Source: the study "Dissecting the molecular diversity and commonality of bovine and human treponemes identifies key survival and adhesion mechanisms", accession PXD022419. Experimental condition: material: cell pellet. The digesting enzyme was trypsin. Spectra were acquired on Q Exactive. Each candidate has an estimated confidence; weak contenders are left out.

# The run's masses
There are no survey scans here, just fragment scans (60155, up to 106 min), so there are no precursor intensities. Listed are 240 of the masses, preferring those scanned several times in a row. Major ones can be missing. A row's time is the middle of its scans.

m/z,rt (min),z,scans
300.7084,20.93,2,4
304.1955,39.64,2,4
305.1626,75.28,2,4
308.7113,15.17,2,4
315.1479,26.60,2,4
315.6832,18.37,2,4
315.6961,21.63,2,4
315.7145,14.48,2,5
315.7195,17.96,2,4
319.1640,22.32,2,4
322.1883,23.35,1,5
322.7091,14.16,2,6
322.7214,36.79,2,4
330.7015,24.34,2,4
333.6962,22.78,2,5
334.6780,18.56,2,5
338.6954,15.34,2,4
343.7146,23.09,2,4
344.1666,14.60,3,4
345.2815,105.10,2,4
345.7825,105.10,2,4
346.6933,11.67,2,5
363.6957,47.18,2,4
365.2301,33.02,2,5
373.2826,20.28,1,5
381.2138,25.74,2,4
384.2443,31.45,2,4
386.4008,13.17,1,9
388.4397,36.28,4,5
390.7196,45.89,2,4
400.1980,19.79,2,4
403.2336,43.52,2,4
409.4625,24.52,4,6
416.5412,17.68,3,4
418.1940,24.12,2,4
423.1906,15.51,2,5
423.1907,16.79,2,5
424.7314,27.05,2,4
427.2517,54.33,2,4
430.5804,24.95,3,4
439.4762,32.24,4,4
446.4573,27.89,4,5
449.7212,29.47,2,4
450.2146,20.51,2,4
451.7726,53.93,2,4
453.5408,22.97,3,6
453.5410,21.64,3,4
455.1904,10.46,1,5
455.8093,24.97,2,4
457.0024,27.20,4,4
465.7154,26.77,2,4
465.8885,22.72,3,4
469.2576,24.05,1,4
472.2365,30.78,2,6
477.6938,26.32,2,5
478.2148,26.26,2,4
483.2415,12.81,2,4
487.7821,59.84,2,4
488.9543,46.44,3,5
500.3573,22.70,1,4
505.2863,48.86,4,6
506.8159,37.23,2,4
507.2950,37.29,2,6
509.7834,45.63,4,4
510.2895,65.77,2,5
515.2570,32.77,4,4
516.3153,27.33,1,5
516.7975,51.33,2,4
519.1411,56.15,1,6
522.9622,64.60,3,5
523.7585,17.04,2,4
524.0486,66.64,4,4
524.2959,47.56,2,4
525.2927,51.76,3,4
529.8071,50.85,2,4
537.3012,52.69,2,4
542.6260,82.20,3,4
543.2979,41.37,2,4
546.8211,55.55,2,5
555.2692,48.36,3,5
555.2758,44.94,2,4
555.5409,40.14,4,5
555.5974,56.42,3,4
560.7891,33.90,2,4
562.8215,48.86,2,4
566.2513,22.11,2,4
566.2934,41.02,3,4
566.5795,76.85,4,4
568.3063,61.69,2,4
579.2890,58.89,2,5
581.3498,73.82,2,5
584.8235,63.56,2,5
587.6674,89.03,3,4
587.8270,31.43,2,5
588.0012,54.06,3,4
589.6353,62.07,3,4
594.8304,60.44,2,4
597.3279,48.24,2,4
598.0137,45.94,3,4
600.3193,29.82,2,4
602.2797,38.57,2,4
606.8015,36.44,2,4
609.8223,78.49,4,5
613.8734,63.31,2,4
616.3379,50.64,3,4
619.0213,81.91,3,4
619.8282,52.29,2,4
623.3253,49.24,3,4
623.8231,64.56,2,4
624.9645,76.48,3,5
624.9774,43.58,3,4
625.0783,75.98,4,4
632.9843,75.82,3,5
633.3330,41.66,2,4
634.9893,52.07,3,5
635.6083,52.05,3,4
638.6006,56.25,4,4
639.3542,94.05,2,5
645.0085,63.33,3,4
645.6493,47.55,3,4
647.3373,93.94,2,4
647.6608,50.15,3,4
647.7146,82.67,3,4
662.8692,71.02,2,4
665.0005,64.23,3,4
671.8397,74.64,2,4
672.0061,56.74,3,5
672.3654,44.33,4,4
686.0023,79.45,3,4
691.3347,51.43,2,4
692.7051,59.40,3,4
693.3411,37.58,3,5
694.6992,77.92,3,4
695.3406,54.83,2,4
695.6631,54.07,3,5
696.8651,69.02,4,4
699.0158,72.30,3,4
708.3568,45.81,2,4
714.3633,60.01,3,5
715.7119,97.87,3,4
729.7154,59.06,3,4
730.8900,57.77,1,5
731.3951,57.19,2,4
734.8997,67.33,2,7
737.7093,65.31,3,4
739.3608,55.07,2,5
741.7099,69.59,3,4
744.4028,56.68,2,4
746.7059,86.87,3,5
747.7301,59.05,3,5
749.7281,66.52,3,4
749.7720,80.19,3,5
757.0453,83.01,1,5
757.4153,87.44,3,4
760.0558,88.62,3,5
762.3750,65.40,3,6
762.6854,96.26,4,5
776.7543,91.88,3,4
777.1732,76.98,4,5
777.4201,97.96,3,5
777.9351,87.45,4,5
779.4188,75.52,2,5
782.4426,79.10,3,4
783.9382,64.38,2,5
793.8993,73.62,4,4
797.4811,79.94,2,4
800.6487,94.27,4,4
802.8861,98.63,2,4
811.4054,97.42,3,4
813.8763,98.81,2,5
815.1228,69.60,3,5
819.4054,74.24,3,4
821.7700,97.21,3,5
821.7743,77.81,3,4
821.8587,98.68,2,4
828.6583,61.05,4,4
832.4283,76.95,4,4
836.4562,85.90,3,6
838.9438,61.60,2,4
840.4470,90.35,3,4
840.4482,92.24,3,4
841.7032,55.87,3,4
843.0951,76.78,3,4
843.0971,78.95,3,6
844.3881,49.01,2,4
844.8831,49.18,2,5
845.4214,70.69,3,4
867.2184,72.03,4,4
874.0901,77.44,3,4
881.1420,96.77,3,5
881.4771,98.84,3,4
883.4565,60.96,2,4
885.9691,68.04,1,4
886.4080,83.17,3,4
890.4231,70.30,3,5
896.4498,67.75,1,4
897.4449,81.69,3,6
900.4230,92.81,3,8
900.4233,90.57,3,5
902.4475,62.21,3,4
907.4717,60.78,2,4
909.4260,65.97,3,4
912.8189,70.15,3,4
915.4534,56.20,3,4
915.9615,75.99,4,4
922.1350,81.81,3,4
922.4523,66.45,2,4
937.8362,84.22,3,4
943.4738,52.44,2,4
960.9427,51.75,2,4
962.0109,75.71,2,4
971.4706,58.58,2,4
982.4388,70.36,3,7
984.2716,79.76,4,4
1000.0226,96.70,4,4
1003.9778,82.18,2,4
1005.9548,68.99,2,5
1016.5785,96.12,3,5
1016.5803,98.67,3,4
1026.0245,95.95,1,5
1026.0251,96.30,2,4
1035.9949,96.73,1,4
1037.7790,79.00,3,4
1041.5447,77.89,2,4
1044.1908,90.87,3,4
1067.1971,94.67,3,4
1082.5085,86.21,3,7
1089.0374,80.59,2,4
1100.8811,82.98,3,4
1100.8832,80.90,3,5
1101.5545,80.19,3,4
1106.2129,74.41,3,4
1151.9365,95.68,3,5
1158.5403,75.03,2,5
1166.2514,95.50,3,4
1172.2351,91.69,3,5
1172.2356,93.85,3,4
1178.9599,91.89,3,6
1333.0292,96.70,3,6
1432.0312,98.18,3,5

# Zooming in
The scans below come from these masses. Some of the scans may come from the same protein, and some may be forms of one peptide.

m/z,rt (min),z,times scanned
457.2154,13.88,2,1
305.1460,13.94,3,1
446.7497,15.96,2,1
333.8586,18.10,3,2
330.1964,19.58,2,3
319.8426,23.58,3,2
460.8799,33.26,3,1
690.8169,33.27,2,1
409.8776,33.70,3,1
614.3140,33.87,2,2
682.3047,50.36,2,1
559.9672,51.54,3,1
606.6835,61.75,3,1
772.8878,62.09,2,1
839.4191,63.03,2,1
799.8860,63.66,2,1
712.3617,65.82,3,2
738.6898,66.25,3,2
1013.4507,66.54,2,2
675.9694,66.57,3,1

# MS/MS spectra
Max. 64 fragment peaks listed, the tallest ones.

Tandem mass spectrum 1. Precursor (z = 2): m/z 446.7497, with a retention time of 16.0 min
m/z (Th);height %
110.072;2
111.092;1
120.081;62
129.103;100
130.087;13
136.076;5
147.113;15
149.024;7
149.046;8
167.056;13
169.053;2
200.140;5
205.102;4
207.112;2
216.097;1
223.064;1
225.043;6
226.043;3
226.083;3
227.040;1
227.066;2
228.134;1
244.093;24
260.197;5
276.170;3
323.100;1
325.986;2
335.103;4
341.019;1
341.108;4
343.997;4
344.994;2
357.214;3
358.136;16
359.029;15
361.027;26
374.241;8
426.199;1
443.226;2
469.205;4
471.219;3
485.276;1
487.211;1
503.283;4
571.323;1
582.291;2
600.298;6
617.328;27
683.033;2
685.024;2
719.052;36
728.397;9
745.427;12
Best hit: FKNENIK
ID confidence: very strong
Fragment ions:
m/z 147.11: y1
m/z 260.20: y2
m/z 374.24: y3
m/z 503.28: y4
m/z 617.33: y5
m/z 745.43: y6
m/z 276.17: b2
m/z 129.10: y1-H2O
m/z 130.09: y1-NH3
m/z 357.21: y3-NH3
m/z 485.28: y4-H2O
m/z 600.30: y5-NH3
m/z 728.40: y6-NH3
m/z 358.14: internal-NEN
m/z 471.22: internal-NENI
m/z 120.08: imm F

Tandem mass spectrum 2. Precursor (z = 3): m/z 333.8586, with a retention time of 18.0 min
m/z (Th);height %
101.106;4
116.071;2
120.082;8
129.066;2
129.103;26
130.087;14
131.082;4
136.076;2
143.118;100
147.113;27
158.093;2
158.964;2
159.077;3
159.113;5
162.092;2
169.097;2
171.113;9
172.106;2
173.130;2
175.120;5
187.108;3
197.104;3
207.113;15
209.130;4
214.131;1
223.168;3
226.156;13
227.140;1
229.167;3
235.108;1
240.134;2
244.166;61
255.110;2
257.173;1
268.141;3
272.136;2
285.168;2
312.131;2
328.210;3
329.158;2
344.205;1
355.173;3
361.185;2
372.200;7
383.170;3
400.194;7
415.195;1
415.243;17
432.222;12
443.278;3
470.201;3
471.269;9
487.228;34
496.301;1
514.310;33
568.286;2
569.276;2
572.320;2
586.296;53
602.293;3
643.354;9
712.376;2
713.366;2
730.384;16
Best hit: GIVSAGRDPK
ID confidence: very strong
Fragment ions:
m/z 147.11: y1
m/z 244.17: y2
m/z 572.32: y5
m/z 643.35: y6
m/z 730.38: y7
m/z 171.11: b2
m/z 129.10: y1-H2O
m/z 130.09: y1-NH3
m/z 226.16: y2-H2O
m/z 227.14: y2-NH3
m/z 712.38: y7-H2O
m/z 713.37: y7-NH3
m/z 143.12: a2
m/z 129.07: internal-AG
m/z 131.08: internal-SA-CO
m/z 159.08: internal-SA
m/z 159.11: internal-VS-CO
m/z 169.10: internal-VS-H2O
m/z 187.11: internal-VS
m/z 214.13: internal-GR
m/z 272.14: internal-RD
m/z 285.17: internal-AGR
m/z 329.16: internal-GRD
m/z 372.20: internal-SAGR
m/z 400.19: internal-AGRD
m/z 101.11: imm K

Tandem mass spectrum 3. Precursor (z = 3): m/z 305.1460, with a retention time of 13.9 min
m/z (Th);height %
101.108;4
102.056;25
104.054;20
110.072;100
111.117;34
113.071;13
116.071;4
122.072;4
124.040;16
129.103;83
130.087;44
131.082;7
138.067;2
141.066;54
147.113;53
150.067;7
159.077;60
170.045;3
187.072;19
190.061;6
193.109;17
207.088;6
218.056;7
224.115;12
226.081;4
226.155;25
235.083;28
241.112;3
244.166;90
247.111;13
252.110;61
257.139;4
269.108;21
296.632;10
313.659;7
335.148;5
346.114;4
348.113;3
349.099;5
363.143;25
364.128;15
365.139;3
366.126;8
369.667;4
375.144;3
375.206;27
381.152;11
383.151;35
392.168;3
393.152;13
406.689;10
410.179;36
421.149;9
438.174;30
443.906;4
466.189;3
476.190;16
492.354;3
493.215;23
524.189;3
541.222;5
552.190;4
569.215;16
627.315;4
Best hit: TGENHMPK
ID confidence: very strong
Fragment ions:
m/z 147.11: y1
m/z 244.17: y2
m/z 375.21: y3
m/z 313.66: y5(2+)
m/z 406.69: y7(2+)
m/z 159.08: b2
m/z 129.10: y1-H2O
m/z 130.09: y1-NH3
m/z 226.16: y2-H2O
m/z 369.67: y6-NH3(2+)
m/z 141.07: b2-H2O
m/z 131.08: a2
m/z 363.14: internal-ENH-H2O
m/z 381.15: internal-ENH
m/z 383.15: internal-NHM
m/z 438.17: internal-GENH
m/z 101.11: imm K
m/z 102.06: imm E
m/z 104.05: imm M
m/z 110.07: imm H

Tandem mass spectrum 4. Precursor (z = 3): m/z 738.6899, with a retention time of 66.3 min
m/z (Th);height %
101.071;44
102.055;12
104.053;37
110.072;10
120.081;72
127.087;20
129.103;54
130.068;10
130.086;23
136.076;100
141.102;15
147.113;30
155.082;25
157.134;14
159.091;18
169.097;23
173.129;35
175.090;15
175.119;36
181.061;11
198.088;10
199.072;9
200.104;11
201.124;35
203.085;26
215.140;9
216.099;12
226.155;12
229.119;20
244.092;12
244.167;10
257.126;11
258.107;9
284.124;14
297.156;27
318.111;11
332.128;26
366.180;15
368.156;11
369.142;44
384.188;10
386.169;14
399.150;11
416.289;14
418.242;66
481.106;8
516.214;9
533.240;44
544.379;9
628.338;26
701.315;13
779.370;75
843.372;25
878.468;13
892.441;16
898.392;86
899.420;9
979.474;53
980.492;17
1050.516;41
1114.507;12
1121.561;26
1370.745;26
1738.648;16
Best hit: QEQFPAQSLAASLYM(+15.99)DSGVR
ID confidence: strong
Fragment ions:
m/z 175.12: y1
m/z 418.24: y4
m/z 843.37: y7
m/z 1114.51: y10
m/z 258.11: b2
m/z 386.17: b3
m/z 533.24: b4
m/z 701.32: b6
m/z 779.37: y7-CH4SO
m/z 1121.56: y11-CH4SO
m/z 368.16: b3-H2O
m/z 369.14: b3-NH3
m/z 516.21: b4-NH3
m/z 898.39: b8-H2O
m/z 101.07: a1
m/z 297.16: internal-PAQ
m/z 384.19: internal-PAQS
m/z 102.06: imm E
m/z 104.05: imm M
m/z 120.08: imm F
m/z 136.08: imm Y

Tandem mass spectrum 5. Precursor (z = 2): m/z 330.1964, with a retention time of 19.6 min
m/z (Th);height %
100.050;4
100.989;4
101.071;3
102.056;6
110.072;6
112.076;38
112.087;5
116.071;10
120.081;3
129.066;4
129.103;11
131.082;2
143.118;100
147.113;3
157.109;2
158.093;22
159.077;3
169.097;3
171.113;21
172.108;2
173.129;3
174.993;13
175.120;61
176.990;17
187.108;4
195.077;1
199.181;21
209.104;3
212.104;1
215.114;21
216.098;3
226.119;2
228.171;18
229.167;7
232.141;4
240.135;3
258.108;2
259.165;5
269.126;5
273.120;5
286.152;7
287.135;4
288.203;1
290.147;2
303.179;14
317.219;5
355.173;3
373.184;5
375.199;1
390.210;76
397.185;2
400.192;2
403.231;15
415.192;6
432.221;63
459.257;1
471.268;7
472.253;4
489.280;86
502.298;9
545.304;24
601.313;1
Against scan 2, the neutral mass is about 340.18 Da lighter. The peaks in common include scan 2's b2. Moved by the same mass: that scan's y5 to 232.14 (y2 here), y6 to 303.18 (y3 here), y7 to 390.21 (y4 here).
Best hit: GIVSAGR
ID confidence: very strong
Fragment ions:
m/z 175.12: y1
m/z 232.14: y2
m/z 303.18: y3
m/z 390.21: y4
m/z 489.28: y5
m/z 171.11: b2
m/z 157.11: y1-H2O
m/z 158.09: y1-NH3
m/z 215.11: y2-NH3
m/z 286.15: y3-NH3
m/z 373.18: y4-NH3
m/z 471.27: y5-H2O
m/z 472.25: y5-NH3
m/z 143.12: a2
m/z 101.07: internal-AG-CO
m/z 129.07: internal-AG
m/z 131.08: internal-SA-CO
m/z 159.08: internal-SA
m/z 169.10: internal-VS-H2O
m/z 187.11: internal-VS
m/z 216.10: internal-SAG
m/z 112.09: imm R-NH3

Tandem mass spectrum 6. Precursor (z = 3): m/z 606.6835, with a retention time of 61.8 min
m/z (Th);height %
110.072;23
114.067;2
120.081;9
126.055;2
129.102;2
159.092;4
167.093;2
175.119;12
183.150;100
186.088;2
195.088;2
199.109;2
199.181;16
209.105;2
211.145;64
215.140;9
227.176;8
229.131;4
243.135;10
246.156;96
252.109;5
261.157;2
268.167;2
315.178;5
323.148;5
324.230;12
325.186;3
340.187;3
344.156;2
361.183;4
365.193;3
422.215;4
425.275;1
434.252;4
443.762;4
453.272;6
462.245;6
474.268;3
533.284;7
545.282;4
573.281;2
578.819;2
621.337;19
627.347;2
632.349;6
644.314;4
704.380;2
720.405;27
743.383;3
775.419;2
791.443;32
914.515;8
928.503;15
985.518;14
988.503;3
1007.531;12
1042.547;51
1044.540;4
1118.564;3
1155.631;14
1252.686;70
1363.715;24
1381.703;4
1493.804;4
Best hit: IPIIEPIGGHAVFLDAR
ID confidence: very strong
Fragment ions:
m/z 175.12: y1
m/z 246.16: y2
m/z 361.18: y3
m/z 474.27: y4
m/z 621.34: y5
m/z 720.41: y6
m/z 791.44: y7
m/z 928.50: y8
m/z 985.52: y9
m/z 1042.55: y10
m/z 1155.63: y11
m/z 1252.69: y12
m/z 211.15: b2
m/z 324.23: b3
m/z 229.13: y2-NH3
m/z 344.16: y3-NH3
m/z 1363.72: y13-H2O
m/z 183.15: a2
m/z 167.09: internal-GH-CO
m/z 195.09: internal-GH
m/z 199.18: internal-II-CO
m/z 209.11: internal-HA
m/z 215.14: internal-IE-CO
m/z 227.18: internal-II
m/z 243.14: internal-IE
m/z 252.11: internal-GGH
m/z 268.17: internal-PIG
m/z 323.15: internal-GGHA
m/z 325.19: internal-PIGG
m/z 340.19: internal-IEP
m/z 365.19: internal-IGGH
m/z 453.27: internal-PIIE
m/z 462.25: internal-PIGGH
m/z 533.28: internal-PIGGHA
m/z 110.07: imm H
m/z 120.08: imm F

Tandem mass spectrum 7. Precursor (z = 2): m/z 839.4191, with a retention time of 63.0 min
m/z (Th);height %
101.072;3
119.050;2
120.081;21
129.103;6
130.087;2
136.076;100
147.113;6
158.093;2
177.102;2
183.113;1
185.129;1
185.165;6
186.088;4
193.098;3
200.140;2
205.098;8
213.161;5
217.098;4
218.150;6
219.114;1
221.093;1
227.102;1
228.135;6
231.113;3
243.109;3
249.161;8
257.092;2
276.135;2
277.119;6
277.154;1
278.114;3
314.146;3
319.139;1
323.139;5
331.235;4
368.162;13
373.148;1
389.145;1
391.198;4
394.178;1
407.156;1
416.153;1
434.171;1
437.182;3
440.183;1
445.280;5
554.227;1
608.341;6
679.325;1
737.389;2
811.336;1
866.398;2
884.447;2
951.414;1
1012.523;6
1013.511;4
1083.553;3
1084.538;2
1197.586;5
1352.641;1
Best hit: FGYINAGAFEYNLAK
ID confidence: very strong
Fragment ions:
m/z 147.11: y1
m/z 218.15: y2
m/z 331.24: y3
m/z 445.28: y4
m/z 608.34: y5
m/z 737.39: y6
m/z 884.45: y7
m/z 1012.52: y9
m/z 1083.55: y10
m/z 1197.59: y11
m/z 205.10: b2
m/z 368.16: b3
m/z 129.10: y1-H2O
m/z 130.09: y1-NH3
m/z 200.14: y2-H2O
m/z 177.10: a2
m/z 158.09: internal-NA-CO
m/z 185.13: internal-LA
m/z 186.09: internal-NA
m/z 193.10: internal-GY-CO
m/z 219.11: internal-AF
m/z 221.09: internal-GY
m/z 228.14: internal-IN
m/z 243.11: internal-NAG
m/z 249.16: internal-YI-CO
m/z 276.14: internal-GAF
m/z 277.12: internal-FE
m/z 277.15: internal-YI
m/z 278.11: internal-YN
m/z 314.15: internal-NAGA
m/z 389.15: internal-EYN-H2O
m/z 391.20: internal-YIN
m/z 407.16: internal-EYN
m/z 440.18: internal-FEY
m/z 554.23: internal-FEYN
m/z 120.08: imm F
m/z 136.08: imm Y

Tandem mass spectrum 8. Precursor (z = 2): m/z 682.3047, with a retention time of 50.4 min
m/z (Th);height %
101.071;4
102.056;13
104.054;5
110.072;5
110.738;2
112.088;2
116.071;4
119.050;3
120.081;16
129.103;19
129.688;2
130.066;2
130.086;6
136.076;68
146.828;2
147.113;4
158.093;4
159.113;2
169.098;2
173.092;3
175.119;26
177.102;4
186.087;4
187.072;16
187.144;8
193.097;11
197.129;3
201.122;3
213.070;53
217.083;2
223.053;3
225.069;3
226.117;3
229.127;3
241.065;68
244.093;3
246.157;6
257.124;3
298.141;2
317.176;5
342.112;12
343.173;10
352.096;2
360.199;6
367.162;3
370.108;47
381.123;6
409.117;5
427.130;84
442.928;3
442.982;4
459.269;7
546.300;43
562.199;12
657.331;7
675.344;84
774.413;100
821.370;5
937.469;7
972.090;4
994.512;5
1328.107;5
Best hit: C(+39.99)PEGYVESVNAR
ID confidence: moderate
Fragment ions:
m/z 175.12: y1
m/z 246.16: y2
m/z 360.20: y3
m/z 459.27: y4
m/z 546.30: y5
m/z 675.34: y6
m/z 774.41: y7
m/z 937.47: y8
m/z 241.07: b2
m/z 370.11: b3
m/z 427.13: b4
m/z 158.09: y1-NH3
m/z 229.13: y2-NH3
m/z 343.17: y3-NH3
m/z 657.33: y6-H2O
m/z 223.05: b2-H2O
m/z 352.10: b3-H2O
m/z 409.12: b4-H2O
m/z 213.07: a2
m/z 342.11: a3
m/z 186.09: internal-NA
m/z 187.07: internal-EG
m/z 217.08: internal-ES
m/z 102.06: imm E
m/z 112.09: imm R-NH3
m/z 136.08: imm Y

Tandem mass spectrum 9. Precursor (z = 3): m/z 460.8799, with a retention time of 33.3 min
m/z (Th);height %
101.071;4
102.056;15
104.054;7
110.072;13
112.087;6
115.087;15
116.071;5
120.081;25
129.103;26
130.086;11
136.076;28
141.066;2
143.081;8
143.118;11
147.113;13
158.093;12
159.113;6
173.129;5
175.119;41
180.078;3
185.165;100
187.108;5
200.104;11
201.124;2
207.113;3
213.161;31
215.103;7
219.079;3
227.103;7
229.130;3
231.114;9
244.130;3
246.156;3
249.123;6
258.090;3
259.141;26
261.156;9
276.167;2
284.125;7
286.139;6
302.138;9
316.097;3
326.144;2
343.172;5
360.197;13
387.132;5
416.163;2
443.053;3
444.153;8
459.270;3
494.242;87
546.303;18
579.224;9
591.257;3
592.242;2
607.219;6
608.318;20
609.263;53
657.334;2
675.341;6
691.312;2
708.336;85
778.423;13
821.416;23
Best hit: C(+57.02)PEGYVESVNAR
ID confidence: very strong
Fragment ions:
m/z 175.12: y1
m/z 246.16: y2
m/z 360.20: y3
m/z 459.27: y4
m/z 546.30: y5
m/z 675.34: y6
m/z 258.09: b2
m/z 387.13: b3
m/z 444.15: b4
m/z 607.22: b5
m/z 158.09: y1-NH3
m/z 229.13: y2-NH3
m/z 343.17: y3-NH3
m/z 657.33: y6-H2O
m/z 416.16: a4
m/z 579.22: a5
m/z 102.06: imm E
m/z 112.09: imm R-NH3
m/z 136.08: imm Y
Further peaks fit a co-eluting peptide: VLVDSMTR, 2+, precursor 460.75. Ions: b2 213.16, y2 276.17, y4 494.24, y5 609.26, y6 708.34, y7 821.42

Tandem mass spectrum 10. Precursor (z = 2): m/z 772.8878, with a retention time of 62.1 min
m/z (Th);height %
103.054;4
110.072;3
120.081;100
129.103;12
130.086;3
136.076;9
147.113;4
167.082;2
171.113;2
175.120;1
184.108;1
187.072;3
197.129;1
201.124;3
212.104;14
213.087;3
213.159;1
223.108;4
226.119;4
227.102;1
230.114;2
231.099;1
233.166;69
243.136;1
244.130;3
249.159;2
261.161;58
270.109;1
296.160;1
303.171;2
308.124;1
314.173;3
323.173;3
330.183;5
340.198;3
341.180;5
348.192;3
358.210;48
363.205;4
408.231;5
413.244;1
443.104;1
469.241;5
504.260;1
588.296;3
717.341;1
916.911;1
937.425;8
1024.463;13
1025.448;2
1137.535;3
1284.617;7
Best hit: FLFLSYGETEPNK
ID confidence: very strong
Fragment ions:
m/z 147.11: y1
m/z 358.21: y3
m/z 588.30: y5
m/z 717.34: y6
m/z 937.43: y8
m/z 1024.46: y9
m/z 1137.54: y10
m/z 261.16: b2
m/z 408.23: b3
m/z 1284.62: b11
m/z 129.10: y1-H2O
m/z 130.09: y1-NH3
m/z 244.13: y2-NH3
m/z 340.20: y3-H2O
m/z 341.18: y3-NH3
m/z 469.24: y4-H2O
m/z 233.17: a2
m/z 184.11: internal-PN-CO
m/z 187.07: internal-GE
m/z 201.12: internal-LS
m/z 212.10: internal-PN
m/z 213.09: internal-ET-H2O
m/z 227.10: internal-EP
m/z 231.10: internal-ET
m/z 308.12: internal-SYG
m/z 330.18: internal-FLS-H2O
m/z 348.19: internal-FLS
m/z 120.08: imm F
m/z 136.08: imm Y

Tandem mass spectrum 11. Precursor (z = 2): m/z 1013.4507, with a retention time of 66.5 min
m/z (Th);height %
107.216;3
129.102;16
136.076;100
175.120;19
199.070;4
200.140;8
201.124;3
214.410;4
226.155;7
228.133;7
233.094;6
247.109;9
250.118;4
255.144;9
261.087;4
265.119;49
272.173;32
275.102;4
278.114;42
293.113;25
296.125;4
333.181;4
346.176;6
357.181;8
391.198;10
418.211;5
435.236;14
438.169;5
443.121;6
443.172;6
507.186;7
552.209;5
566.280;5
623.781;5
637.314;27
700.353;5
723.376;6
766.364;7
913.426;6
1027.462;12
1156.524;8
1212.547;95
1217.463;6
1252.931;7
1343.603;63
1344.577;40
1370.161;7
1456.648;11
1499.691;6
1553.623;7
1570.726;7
Best hit: EYYNIMGQNFEAMYPR
ID confidence: very strong
Fragment ions:
m/z 175.12: y1
m/z 272.17: y2
m/z 435.24: y3
m/z 566.28: y4
m/z 637.31: y5
m/z 766.36: y6
m/z 913.43: y7
m/z 1027.46: y8
m/z 1212.55: y10
m/z 1343.60: y11
m/z 1456.65: y12
m/z 1570.73: y13
m/z 293.11: b2
m/z 255.14: y2-NH3
m/z 418.21: y3-NH3
m/z 275.10: b2-H2O
m/z 438.17: b3-H2O
m/z 552.21: b4-H2O
m/z 265.12: a2
m/z 200.14: internal-NI-CO
m/z 228.13: internal-NI
m/z 250.12: internal-YN-CO
m/z 278.11: internal-YN
m/z 391.20: internal-YNI
m/z 136.08: imm Y

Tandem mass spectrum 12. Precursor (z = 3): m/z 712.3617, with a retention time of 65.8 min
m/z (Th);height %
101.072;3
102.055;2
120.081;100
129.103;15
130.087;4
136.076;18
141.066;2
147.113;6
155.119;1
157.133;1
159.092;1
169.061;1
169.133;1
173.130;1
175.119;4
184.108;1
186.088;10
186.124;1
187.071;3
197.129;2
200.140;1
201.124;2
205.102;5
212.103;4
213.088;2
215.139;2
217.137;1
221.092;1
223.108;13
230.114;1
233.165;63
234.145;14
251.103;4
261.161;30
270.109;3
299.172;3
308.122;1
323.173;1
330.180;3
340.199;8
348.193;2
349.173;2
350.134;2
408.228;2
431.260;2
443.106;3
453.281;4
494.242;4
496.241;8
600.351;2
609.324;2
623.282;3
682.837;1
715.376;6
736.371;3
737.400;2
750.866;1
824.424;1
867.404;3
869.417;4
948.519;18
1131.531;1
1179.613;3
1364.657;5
Against scan 10, the neutral mass is about 590.30 Da heavier. Recurring here: that scan's b2, b3 and y1. Shifted by that mass: that scan's y3 to 948.52 (y8 here).
Best hit: FLFLSYGETEPNKIFDSK
ID confidence: very strong
Fragment ions:
m/z 147.11: y1
m/z 234.15: y2
m/z 349.17: y3
m/z 496.24: y4
m/z 609.32: y5
m/z 948.52: y8
m/z 1364.66: y12
m/z 682.84: y12(2+)
m/z 261.16: b2
m/z 408.23: b3
m/z 129.10: y1-H2O
m/z 130.09: y1-NH3
m/z 233.17: a2
m/z 169.06: internal-GE-H2O
m/z 173.13: internal-LS-CO
m/z 184.11: internal-PN-CO
m/z 187.07: internal-GE
m/z 201.12: internal-LS
m/z 212.10: internal-PN
m/z 221.09: internal-YG
m/z 223.11: internal-SY-CO
m/z 251.10: internal-SY
m/z 308.12: internal-SYG
m/z 330.18: internal-FLS-H2O
m/z 340.20: internal-PNK
m/z 348.19: internal-FLS
m/z 350.13: internal-YGE
m/z 453.28: internal-PNKI
m/z 600.35: internal-PNKIF
m/z 715.38: internal-PNKIFD
m/z 102.06: imm E
m/z 120.08: imm F
m/z 136.08: imm Y
Further peaks fit a co-eluting peptide: ANIAGKPVITATQMLESMTR, 3+, precursor 711.38. Ions: y1 175.12, b2 186.09, b3 299.17, y4 494.24, y5 623.28, y6 736.37, y7 867.40

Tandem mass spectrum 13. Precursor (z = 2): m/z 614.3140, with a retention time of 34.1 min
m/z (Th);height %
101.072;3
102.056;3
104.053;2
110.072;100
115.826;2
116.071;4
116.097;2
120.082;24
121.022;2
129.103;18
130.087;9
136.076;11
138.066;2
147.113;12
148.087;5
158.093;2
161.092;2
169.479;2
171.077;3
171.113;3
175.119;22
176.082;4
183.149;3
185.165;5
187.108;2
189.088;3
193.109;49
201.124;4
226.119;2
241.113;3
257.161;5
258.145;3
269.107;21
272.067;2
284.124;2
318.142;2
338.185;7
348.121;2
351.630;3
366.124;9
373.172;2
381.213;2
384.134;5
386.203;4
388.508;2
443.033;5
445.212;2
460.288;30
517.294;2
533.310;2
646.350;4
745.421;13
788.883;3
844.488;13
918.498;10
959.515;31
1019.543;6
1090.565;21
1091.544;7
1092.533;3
Best hit: HMDVVADSVVR
ID confidence: very strong
Fragment ions:
m/z 175.12: y1
m/z 460.29: y4
m/z 646.35: y6
m/z 745.42: y7
m/z 844.49: y8
m/z 959.52: y9
m/z 1090.57: y10
m/z 269.11: b2
m/z 384.13: b3
m/z 158.09: y1-NH3
m/z 257.16: y2-NH3
m/z 366.12: b3-H2O
m/z 241.11: a2
m/z 171.11: internal-VA
m/z 187.11: internal-SV
m/z 373.17: internal-VADS
m/z 445.21: internal-MDVV
m/z 104.05: imm M
m/z 110.07: imm H

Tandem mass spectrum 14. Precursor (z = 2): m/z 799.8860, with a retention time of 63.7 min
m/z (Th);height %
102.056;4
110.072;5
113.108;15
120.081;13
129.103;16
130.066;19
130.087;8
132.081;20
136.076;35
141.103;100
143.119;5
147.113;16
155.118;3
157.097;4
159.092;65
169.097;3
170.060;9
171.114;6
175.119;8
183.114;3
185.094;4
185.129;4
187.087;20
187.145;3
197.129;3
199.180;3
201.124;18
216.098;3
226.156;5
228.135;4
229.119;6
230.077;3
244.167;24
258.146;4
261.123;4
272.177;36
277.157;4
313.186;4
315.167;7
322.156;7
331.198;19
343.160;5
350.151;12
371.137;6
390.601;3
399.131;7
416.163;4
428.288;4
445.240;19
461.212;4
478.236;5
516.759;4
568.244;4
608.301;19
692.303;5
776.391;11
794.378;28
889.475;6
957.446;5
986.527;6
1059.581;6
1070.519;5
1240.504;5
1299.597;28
Best hit: IWGGDLYWYNSPK
ID confidence: very strong
Fragment ions:
m/z 147.11: y1
m/z 244.17: y2
m/z 331.20: y3
m/z 445.24: y4
m/z 608.30: y5
m/z 794.38: y6
m/z 957.45: y7
m/z 1070.52: y8
m/z 1299.60: y11
m/z 129.10: y1-H2O
m/z 130.09: y1-NH3
m/z 226.16: y2-H2O
m/z 313.19: y3-H2O
m/z 272.18: a2
m/z 157.10: internal-SP-CO
m/z 185.09: internal-SP
m/z 201.12: internal-DL-CO
m/z 229.12: internal-DL
m/z 230.08: internal-GGD
m/z 322.16: internal-YW-CO
m/z 343.16: internal-GGDL
m/z 350.15: internal-YW
m/z 136.08: imm Y
m/z 159.09: imm W

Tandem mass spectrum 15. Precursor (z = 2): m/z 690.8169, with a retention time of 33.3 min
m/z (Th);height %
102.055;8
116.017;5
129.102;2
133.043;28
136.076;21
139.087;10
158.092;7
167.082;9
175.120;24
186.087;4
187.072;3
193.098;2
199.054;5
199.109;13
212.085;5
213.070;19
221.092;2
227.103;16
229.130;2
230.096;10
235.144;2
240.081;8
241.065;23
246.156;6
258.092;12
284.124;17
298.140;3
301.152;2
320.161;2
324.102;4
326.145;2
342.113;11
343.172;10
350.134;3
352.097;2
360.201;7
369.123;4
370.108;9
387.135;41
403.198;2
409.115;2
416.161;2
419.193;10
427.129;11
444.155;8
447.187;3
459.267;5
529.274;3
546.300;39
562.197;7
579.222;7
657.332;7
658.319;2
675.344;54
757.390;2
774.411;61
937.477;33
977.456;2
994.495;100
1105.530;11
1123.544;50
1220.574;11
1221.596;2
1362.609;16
The same neutral mass as scan 9, in a different charge state and at about the same time. The peaks in common include scan 9's b3, b4, y1, y2, y3, y4, y5 and y6.
Best hit: C(+57.02)PEGYVESVNAR
ID confidence: very strong
Fragment ions:
m/z 175.12: y1
m/z 246.16: y2
m/z 360.20: y3
m/z 459.27: y4
m/z 546.30: y5
m/z 675.34: y6
m/z 774.41: y7
m/z 937.48: y8
m/z 994.50: y9
m/z 1123.54: y10
m/z 258.09: b2
m/z 387.14: b3
m/z 444.16: b4
m/z 158.09: y1-NH3
m/z 229.13: y2-NH3
m/z 343.17: y3-NH3
m/z 529.27: y5-NH3
m/z 657.33: y6-H2O
m/z 658.32: y6-NH3
m/z 757.39: y7-NH3
m/z 1105.53: y10-H2O
m/z 240.08: b2-H2O
m/z 369.12: b3-H2O
m/z 133.04: a1
m/z 230.10: a2
m/z 416.16: a4
m/z 186.09: internal-NA
m/z 187.07: internal-EG
m/z 193.10: internal-GY-CO
m/z 199.11: internal-PE-CO
m/z 221.09: internal-GY
m/z 227.10: internal-PE
m/z 284.12: internal-PEG
m/z 301.15: internal-SVN
m/z 320.16: internal-GYV
m/z 350.13: internal-EGY
m/z 447.19: internal-PEGY
m/z 102.06: imm E
m/z 136.08: imm Y

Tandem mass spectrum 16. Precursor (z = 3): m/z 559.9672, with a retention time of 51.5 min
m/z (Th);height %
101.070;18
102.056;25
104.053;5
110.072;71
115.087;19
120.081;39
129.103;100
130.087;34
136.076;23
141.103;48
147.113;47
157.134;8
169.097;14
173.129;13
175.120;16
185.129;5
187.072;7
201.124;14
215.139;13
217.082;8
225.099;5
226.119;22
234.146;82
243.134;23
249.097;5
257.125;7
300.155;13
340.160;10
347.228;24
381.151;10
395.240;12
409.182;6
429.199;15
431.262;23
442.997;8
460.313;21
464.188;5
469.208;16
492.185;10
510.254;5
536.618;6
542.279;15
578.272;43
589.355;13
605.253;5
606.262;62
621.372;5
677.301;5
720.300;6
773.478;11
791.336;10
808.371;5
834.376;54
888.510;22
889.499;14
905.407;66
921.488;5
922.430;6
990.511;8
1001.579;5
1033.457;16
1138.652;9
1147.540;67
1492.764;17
Best hit: APQNEHIDALELLSK
ID confidence: very strong
Fragment ions:
m/z 147.11: y1
m/z 234.15: y2
m/z 347.23: y3
m/z 460.31: y4
m/z 589.36: y5
m/z 773.48: y7
m/z 888.51: y8
m/z 1001.58: y9
m/z 1138.65: y10
m/z 169.10: b2
m/z 677.30: b6
m/z 905.41: b8
m/z 129.10: y1-H2O
m/z 130.09: y1-NH3
m/z 1492.76: y13-NH3
m/z 141.10: a2
m/z 300.16: internal-IDA
m/z 340.16: internal-PQN
m/z 381.15: internal-NEH
m/z 429.20: internal-DALE
m/z 469.21: internal-PQNE
m/z 606.26: internal-PQNEH
m/z 101.07: imm Q
m/z 102.06: imm E
m/z 110.07: imm H

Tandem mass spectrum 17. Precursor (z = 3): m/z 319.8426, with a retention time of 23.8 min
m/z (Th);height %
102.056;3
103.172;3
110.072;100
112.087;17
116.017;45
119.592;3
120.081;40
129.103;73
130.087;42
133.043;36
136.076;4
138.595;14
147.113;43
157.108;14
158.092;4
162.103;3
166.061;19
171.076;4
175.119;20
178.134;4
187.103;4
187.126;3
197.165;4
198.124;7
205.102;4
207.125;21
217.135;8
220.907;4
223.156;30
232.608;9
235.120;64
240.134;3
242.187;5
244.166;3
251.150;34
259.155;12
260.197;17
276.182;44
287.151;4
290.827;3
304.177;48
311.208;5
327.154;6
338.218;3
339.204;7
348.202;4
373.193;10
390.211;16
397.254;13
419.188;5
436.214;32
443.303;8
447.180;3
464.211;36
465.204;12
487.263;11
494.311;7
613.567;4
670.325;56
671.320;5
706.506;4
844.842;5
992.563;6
Best hit: RFC(+57.02)PHLK
ID confidence: very strong
Fragment ions:
m/z 147.11: y1
m/z 260.20: y2
m/z 397.25: y3
m/z 494.31: y4
m/z 304.18: b2
m/z 464.21: b3
m/z 232.61: b3(2+)
m/z 129.10: y1-H2O
m/z 130.09: y1-NH3
m/z 242.19: y2-H2O
m/z 287.15: b2-NH3
m/z 447.18: b3-NH3
m/z 276.18: a2
m/z 436.21: a3
m/z 207.13: internal-PH-CO
m/z 223.16: internal-HL-CO
m/z 235.12: internal-PH
m/z 251.15: internal-HL
m/z 348.20: internal-PHL
m/z 110.07: imm H
m/z 112.09: imm R-NH3
m/z 120.08: imm F
m/z 133.04: imm C(cam)

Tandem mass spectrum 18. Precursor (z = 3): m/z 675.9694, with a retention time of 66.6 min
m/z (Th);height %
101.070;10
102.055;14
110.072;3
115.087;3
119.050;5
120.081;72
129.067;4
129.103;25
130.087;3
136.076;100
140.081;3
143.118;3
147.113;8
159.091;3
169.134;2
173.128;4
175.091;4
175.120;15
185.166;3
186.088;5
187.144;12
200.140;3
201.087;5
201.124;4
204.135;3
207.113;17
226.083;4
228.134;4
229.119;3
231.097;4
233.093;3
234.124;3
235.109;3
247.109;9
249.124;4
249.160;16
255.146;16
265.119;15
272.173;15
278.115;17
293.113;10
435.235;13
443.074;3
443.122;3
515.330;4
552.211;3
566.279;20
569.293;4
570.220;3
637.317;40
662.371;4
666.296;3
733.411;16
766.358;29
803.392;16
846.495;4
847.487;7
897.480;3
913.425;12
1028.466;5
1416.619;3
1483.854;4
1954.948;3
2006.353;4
The same neutral mass as scan 11, in a different charge state and at about the same time. Recurring here: that scan's b2, y1, y2, y3, y4, y5, y6 and y7.
Best hit: EYYNIMGQNFEAMYPR
ID confidence: very strong
Fragment ions:
m/z 175.12: y1
m/z 272.17: y2
m/z 435.24: y3
m/z 566.28: y4
m/z 637.32: y5
m/z 766.36: y6
m/z 913.43: y7
m/z 293.11: b2
m/z 570.22: b4
m/z 255.15: y2-NH3
m/z 552.21: b4-H2O
m/z 102.06: a1
m/z 265.12: a2
m/z 186.09: internal-GQ
m/z 200.14: internal-NI-CO
m/z 201.09: internal-EA
m/z 228.13: internal-NI
m/z 278.12: internal-YN
m/z 101.07: imm Q
m/z 120.08: imm F
m/z 136.08: imm Y

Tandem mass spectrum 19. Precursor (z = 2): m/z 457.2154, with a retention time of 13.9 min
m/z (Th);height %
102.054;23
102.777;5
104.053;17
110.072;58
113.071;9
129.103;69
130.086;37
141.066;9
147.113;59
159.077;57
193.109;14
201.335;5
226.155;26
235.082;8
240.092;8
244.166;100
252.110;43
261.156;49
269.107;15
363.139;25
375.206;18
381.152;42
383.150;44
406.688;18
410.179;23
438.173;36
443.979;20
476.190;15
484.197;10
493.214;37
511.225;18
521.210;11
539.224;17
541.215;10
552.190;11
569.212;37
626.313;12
The same neutral mass as scan 3, at another charge and at about the same time. The peaks in common include scan 3's b2, y1, y2, y3 and y7(2+).
Best hit: TGENHMPK
ID confidence: very strong
Fragment ions:
m/z 147.11: y1
m/z 244.17: y2
m/z 375.21: y3
m/z 626.31: y5
m/z 406.69: y7(2+)
m/z 159.08: b2
m/z 539.22: b5
m/z 129.10: y1-H2O
m/z 130.09: y1-NH3
m/z 226.16: y2-H2O
m/z 141.07: b2-H2O
m/z 521.21: b5-H2O
m/z 511.23: a5
m/z 252.11: internal-NH
m/z 269.11: internal-HM
m/z 363.14: internal-ENH-H2O
m/z 381.15: internal-ENH
m/z 383.15: internal-NHM
m/z 438.17: internal-GENH
m/z 102.05: imm E
m/z 104.05: imm M
m/z 110.07: imm H

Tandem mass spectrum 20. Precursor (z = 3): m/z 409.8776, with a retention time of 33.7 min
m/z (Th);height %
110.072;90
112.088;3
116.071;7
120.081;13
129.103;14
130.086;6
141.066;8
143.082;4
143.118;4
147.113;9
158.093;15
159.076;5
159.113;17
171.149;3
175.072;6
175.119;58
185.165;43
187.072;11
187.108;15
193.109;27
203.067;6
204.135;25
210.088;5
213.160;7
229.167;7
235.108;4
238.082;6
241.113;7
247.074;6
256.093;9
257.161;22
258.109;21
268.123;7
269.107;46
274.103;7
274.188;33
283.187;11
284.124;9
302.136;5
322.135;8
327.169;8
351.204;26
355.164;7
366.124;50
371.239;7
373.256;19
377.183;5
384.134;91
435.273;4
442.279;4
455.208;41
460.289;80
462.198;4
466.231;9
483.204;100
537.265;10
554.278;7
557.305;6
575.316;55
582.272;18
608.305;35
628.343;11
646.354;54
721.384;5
Same neutral mass as scan 13, in a different charge state and at about the same time. Recurring here: that scan's b2, b3, y1, y4 and y6.
Best hit: HMDVVADSVVR
ID confidence: very strong
Fragment ions:
m/z 175.12: y1
m/z 274.19: y2
m/z 373.26: y3
m/z 460.29: y4
m/z 575.32: y5
m/z 646.35: y6
m/z 269.11: b2
m/z 384.13: b3
m/z 483.20: b4
m/z 582.27: b5
m/z 158.09: y1-NH3
m/z 257.16: y2-NH3
m/z 442.28: y4-H2O
m/z 557.31: y5-H2O
m/z 628.34: y6-H2O
m/z 537.27: y10-NH3(2+)
m/z 366.12: b3-H2O
m/z 241.11: a2
m/z 455.21: a4
m/z 554.28: a5
m/z 159.08: internal-AD-CO
m/z 159.11: internal-SV-CO
m/z 175.07: internal-DS-CO
m/z 187.07: internal-AD
m/z 187.11: internal-SV
m/z 203.07: internal-DS
m/z 247.07: internal-MD
m/z 256.09: internal-ADS-H2O
m/z 274.10: internal-ADS
m/z 284.12: internal-DSV-H2O
m/z 302.14: internal-DSV
m/z 110.07: imm H
m/z 112.09: imm R-NH3

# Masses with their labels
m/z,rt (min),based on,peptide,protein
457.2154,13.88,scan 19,TGENHMPK,tpl
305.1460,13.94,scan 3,TGENHMPK,tpl
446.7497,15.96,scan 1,FKNENIK,TDP-N-acetylfucosamine:lipid II N-acetylfucosaminyltransferase (A0A0B7GPC7)
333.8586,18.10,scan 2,GIVSAGRDPK,tpl
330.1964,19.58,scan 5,GIVSAGR,tpl
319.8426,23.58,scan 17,RFC(+57.02)PHLK,tpl
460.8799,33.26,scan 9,C(+57.02)PEGYVESVNAR,TDP-N-acetylfucosamine:lipid II N-acetylfucosaminyltransferase (A0A0B7GPC7)
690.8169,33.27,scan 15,C(+57.02)PEGYVESVNAR,TDP-N-acetylfucosamine:lipid II N-acetylfucosaminyltransferase (A0A0B7GPC7)
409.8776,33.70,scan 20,HMDVVADSVVR,tpl
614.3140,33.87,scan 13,HMDVVADSVVR,tpl
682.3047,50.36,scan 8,C(+39.99)PEGYVESVNAR (uncertain),"TDP-N-acetylfucosamine:lipid II N-acetylfucosaminyltransferase (A0A0B7GPC7), if the peptide is right"
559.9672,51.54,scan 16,APQNEHIDALELLSK,TDP-N-acetylfucosamine:lipid II N-acetylfucosaminyltransferase (A0A0B7GPC7)
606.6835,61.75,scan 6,IPIIEPIGGHAVFLDAR,tpl
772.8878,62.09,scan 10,FLFLSYGETEPNK,TDP-N-acetylfucosamine:lipid II N-acetylfucosaminyltransferase (A0A0B7GPC7)
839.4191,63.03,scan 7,FGYINAGAFEYNLAK,TDP-N-acetylfucosamine:lipid II N-acetylfucosaminyltransferase (A0A0B7GPC7)
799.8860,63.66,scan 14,IWGGDLYWYNSPK,TDP-N-acetylfucosamine:lipid II N-acetylfucosaminyltransferase (A0A0B7GPC7)
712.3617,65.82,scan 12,FLFLSYGETEPNKIFDSK,TDP-N-acetylfucosamine:lipid II N-acetylfucosaminyltransferase (A0A0B7GPC7)
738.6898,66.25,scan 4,QEQFPAQSLAASLYM(+15.99)DSGVR,tpl
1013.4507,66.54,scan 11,EYYNIMGQNFEAMYPR,TDP-N-acetylfucosamine:lipid II N-acetylfucosaminyltransferase (A0A0B7GPC7)
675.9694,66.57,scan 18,EYYNIMGQNFEAMYPR,TDP-N-acetylfucosamine:lipid II N-acetylfucosaminyltransferase (A0A0B7GPC7)

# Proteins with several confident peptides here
- Scans 1, 7, 9, 10, 11, 12, 14, 15, 16 and 18: 8 peptides of TDP-N-acetylfucosamine:lipid II N-acetylfucosaminyltransferase (TPHV1_10082, A0A0B7GPC7, Treponema phagedenis). These scans cover residues 32-49, 101-113, 132-162, 185-206 and 216-227 of its 353 residues. Scan 8 may belong here too.
- Scans 2, 3, 4, 5, 6, 13, 17, 19 and 20: 7 peptides of Tyrosine phenol-lyase (tpl, A0A0B7GY79, Treponema phagedenis). These scans cover residues 340-383, 388-405 and 422-432 of its 463 residues.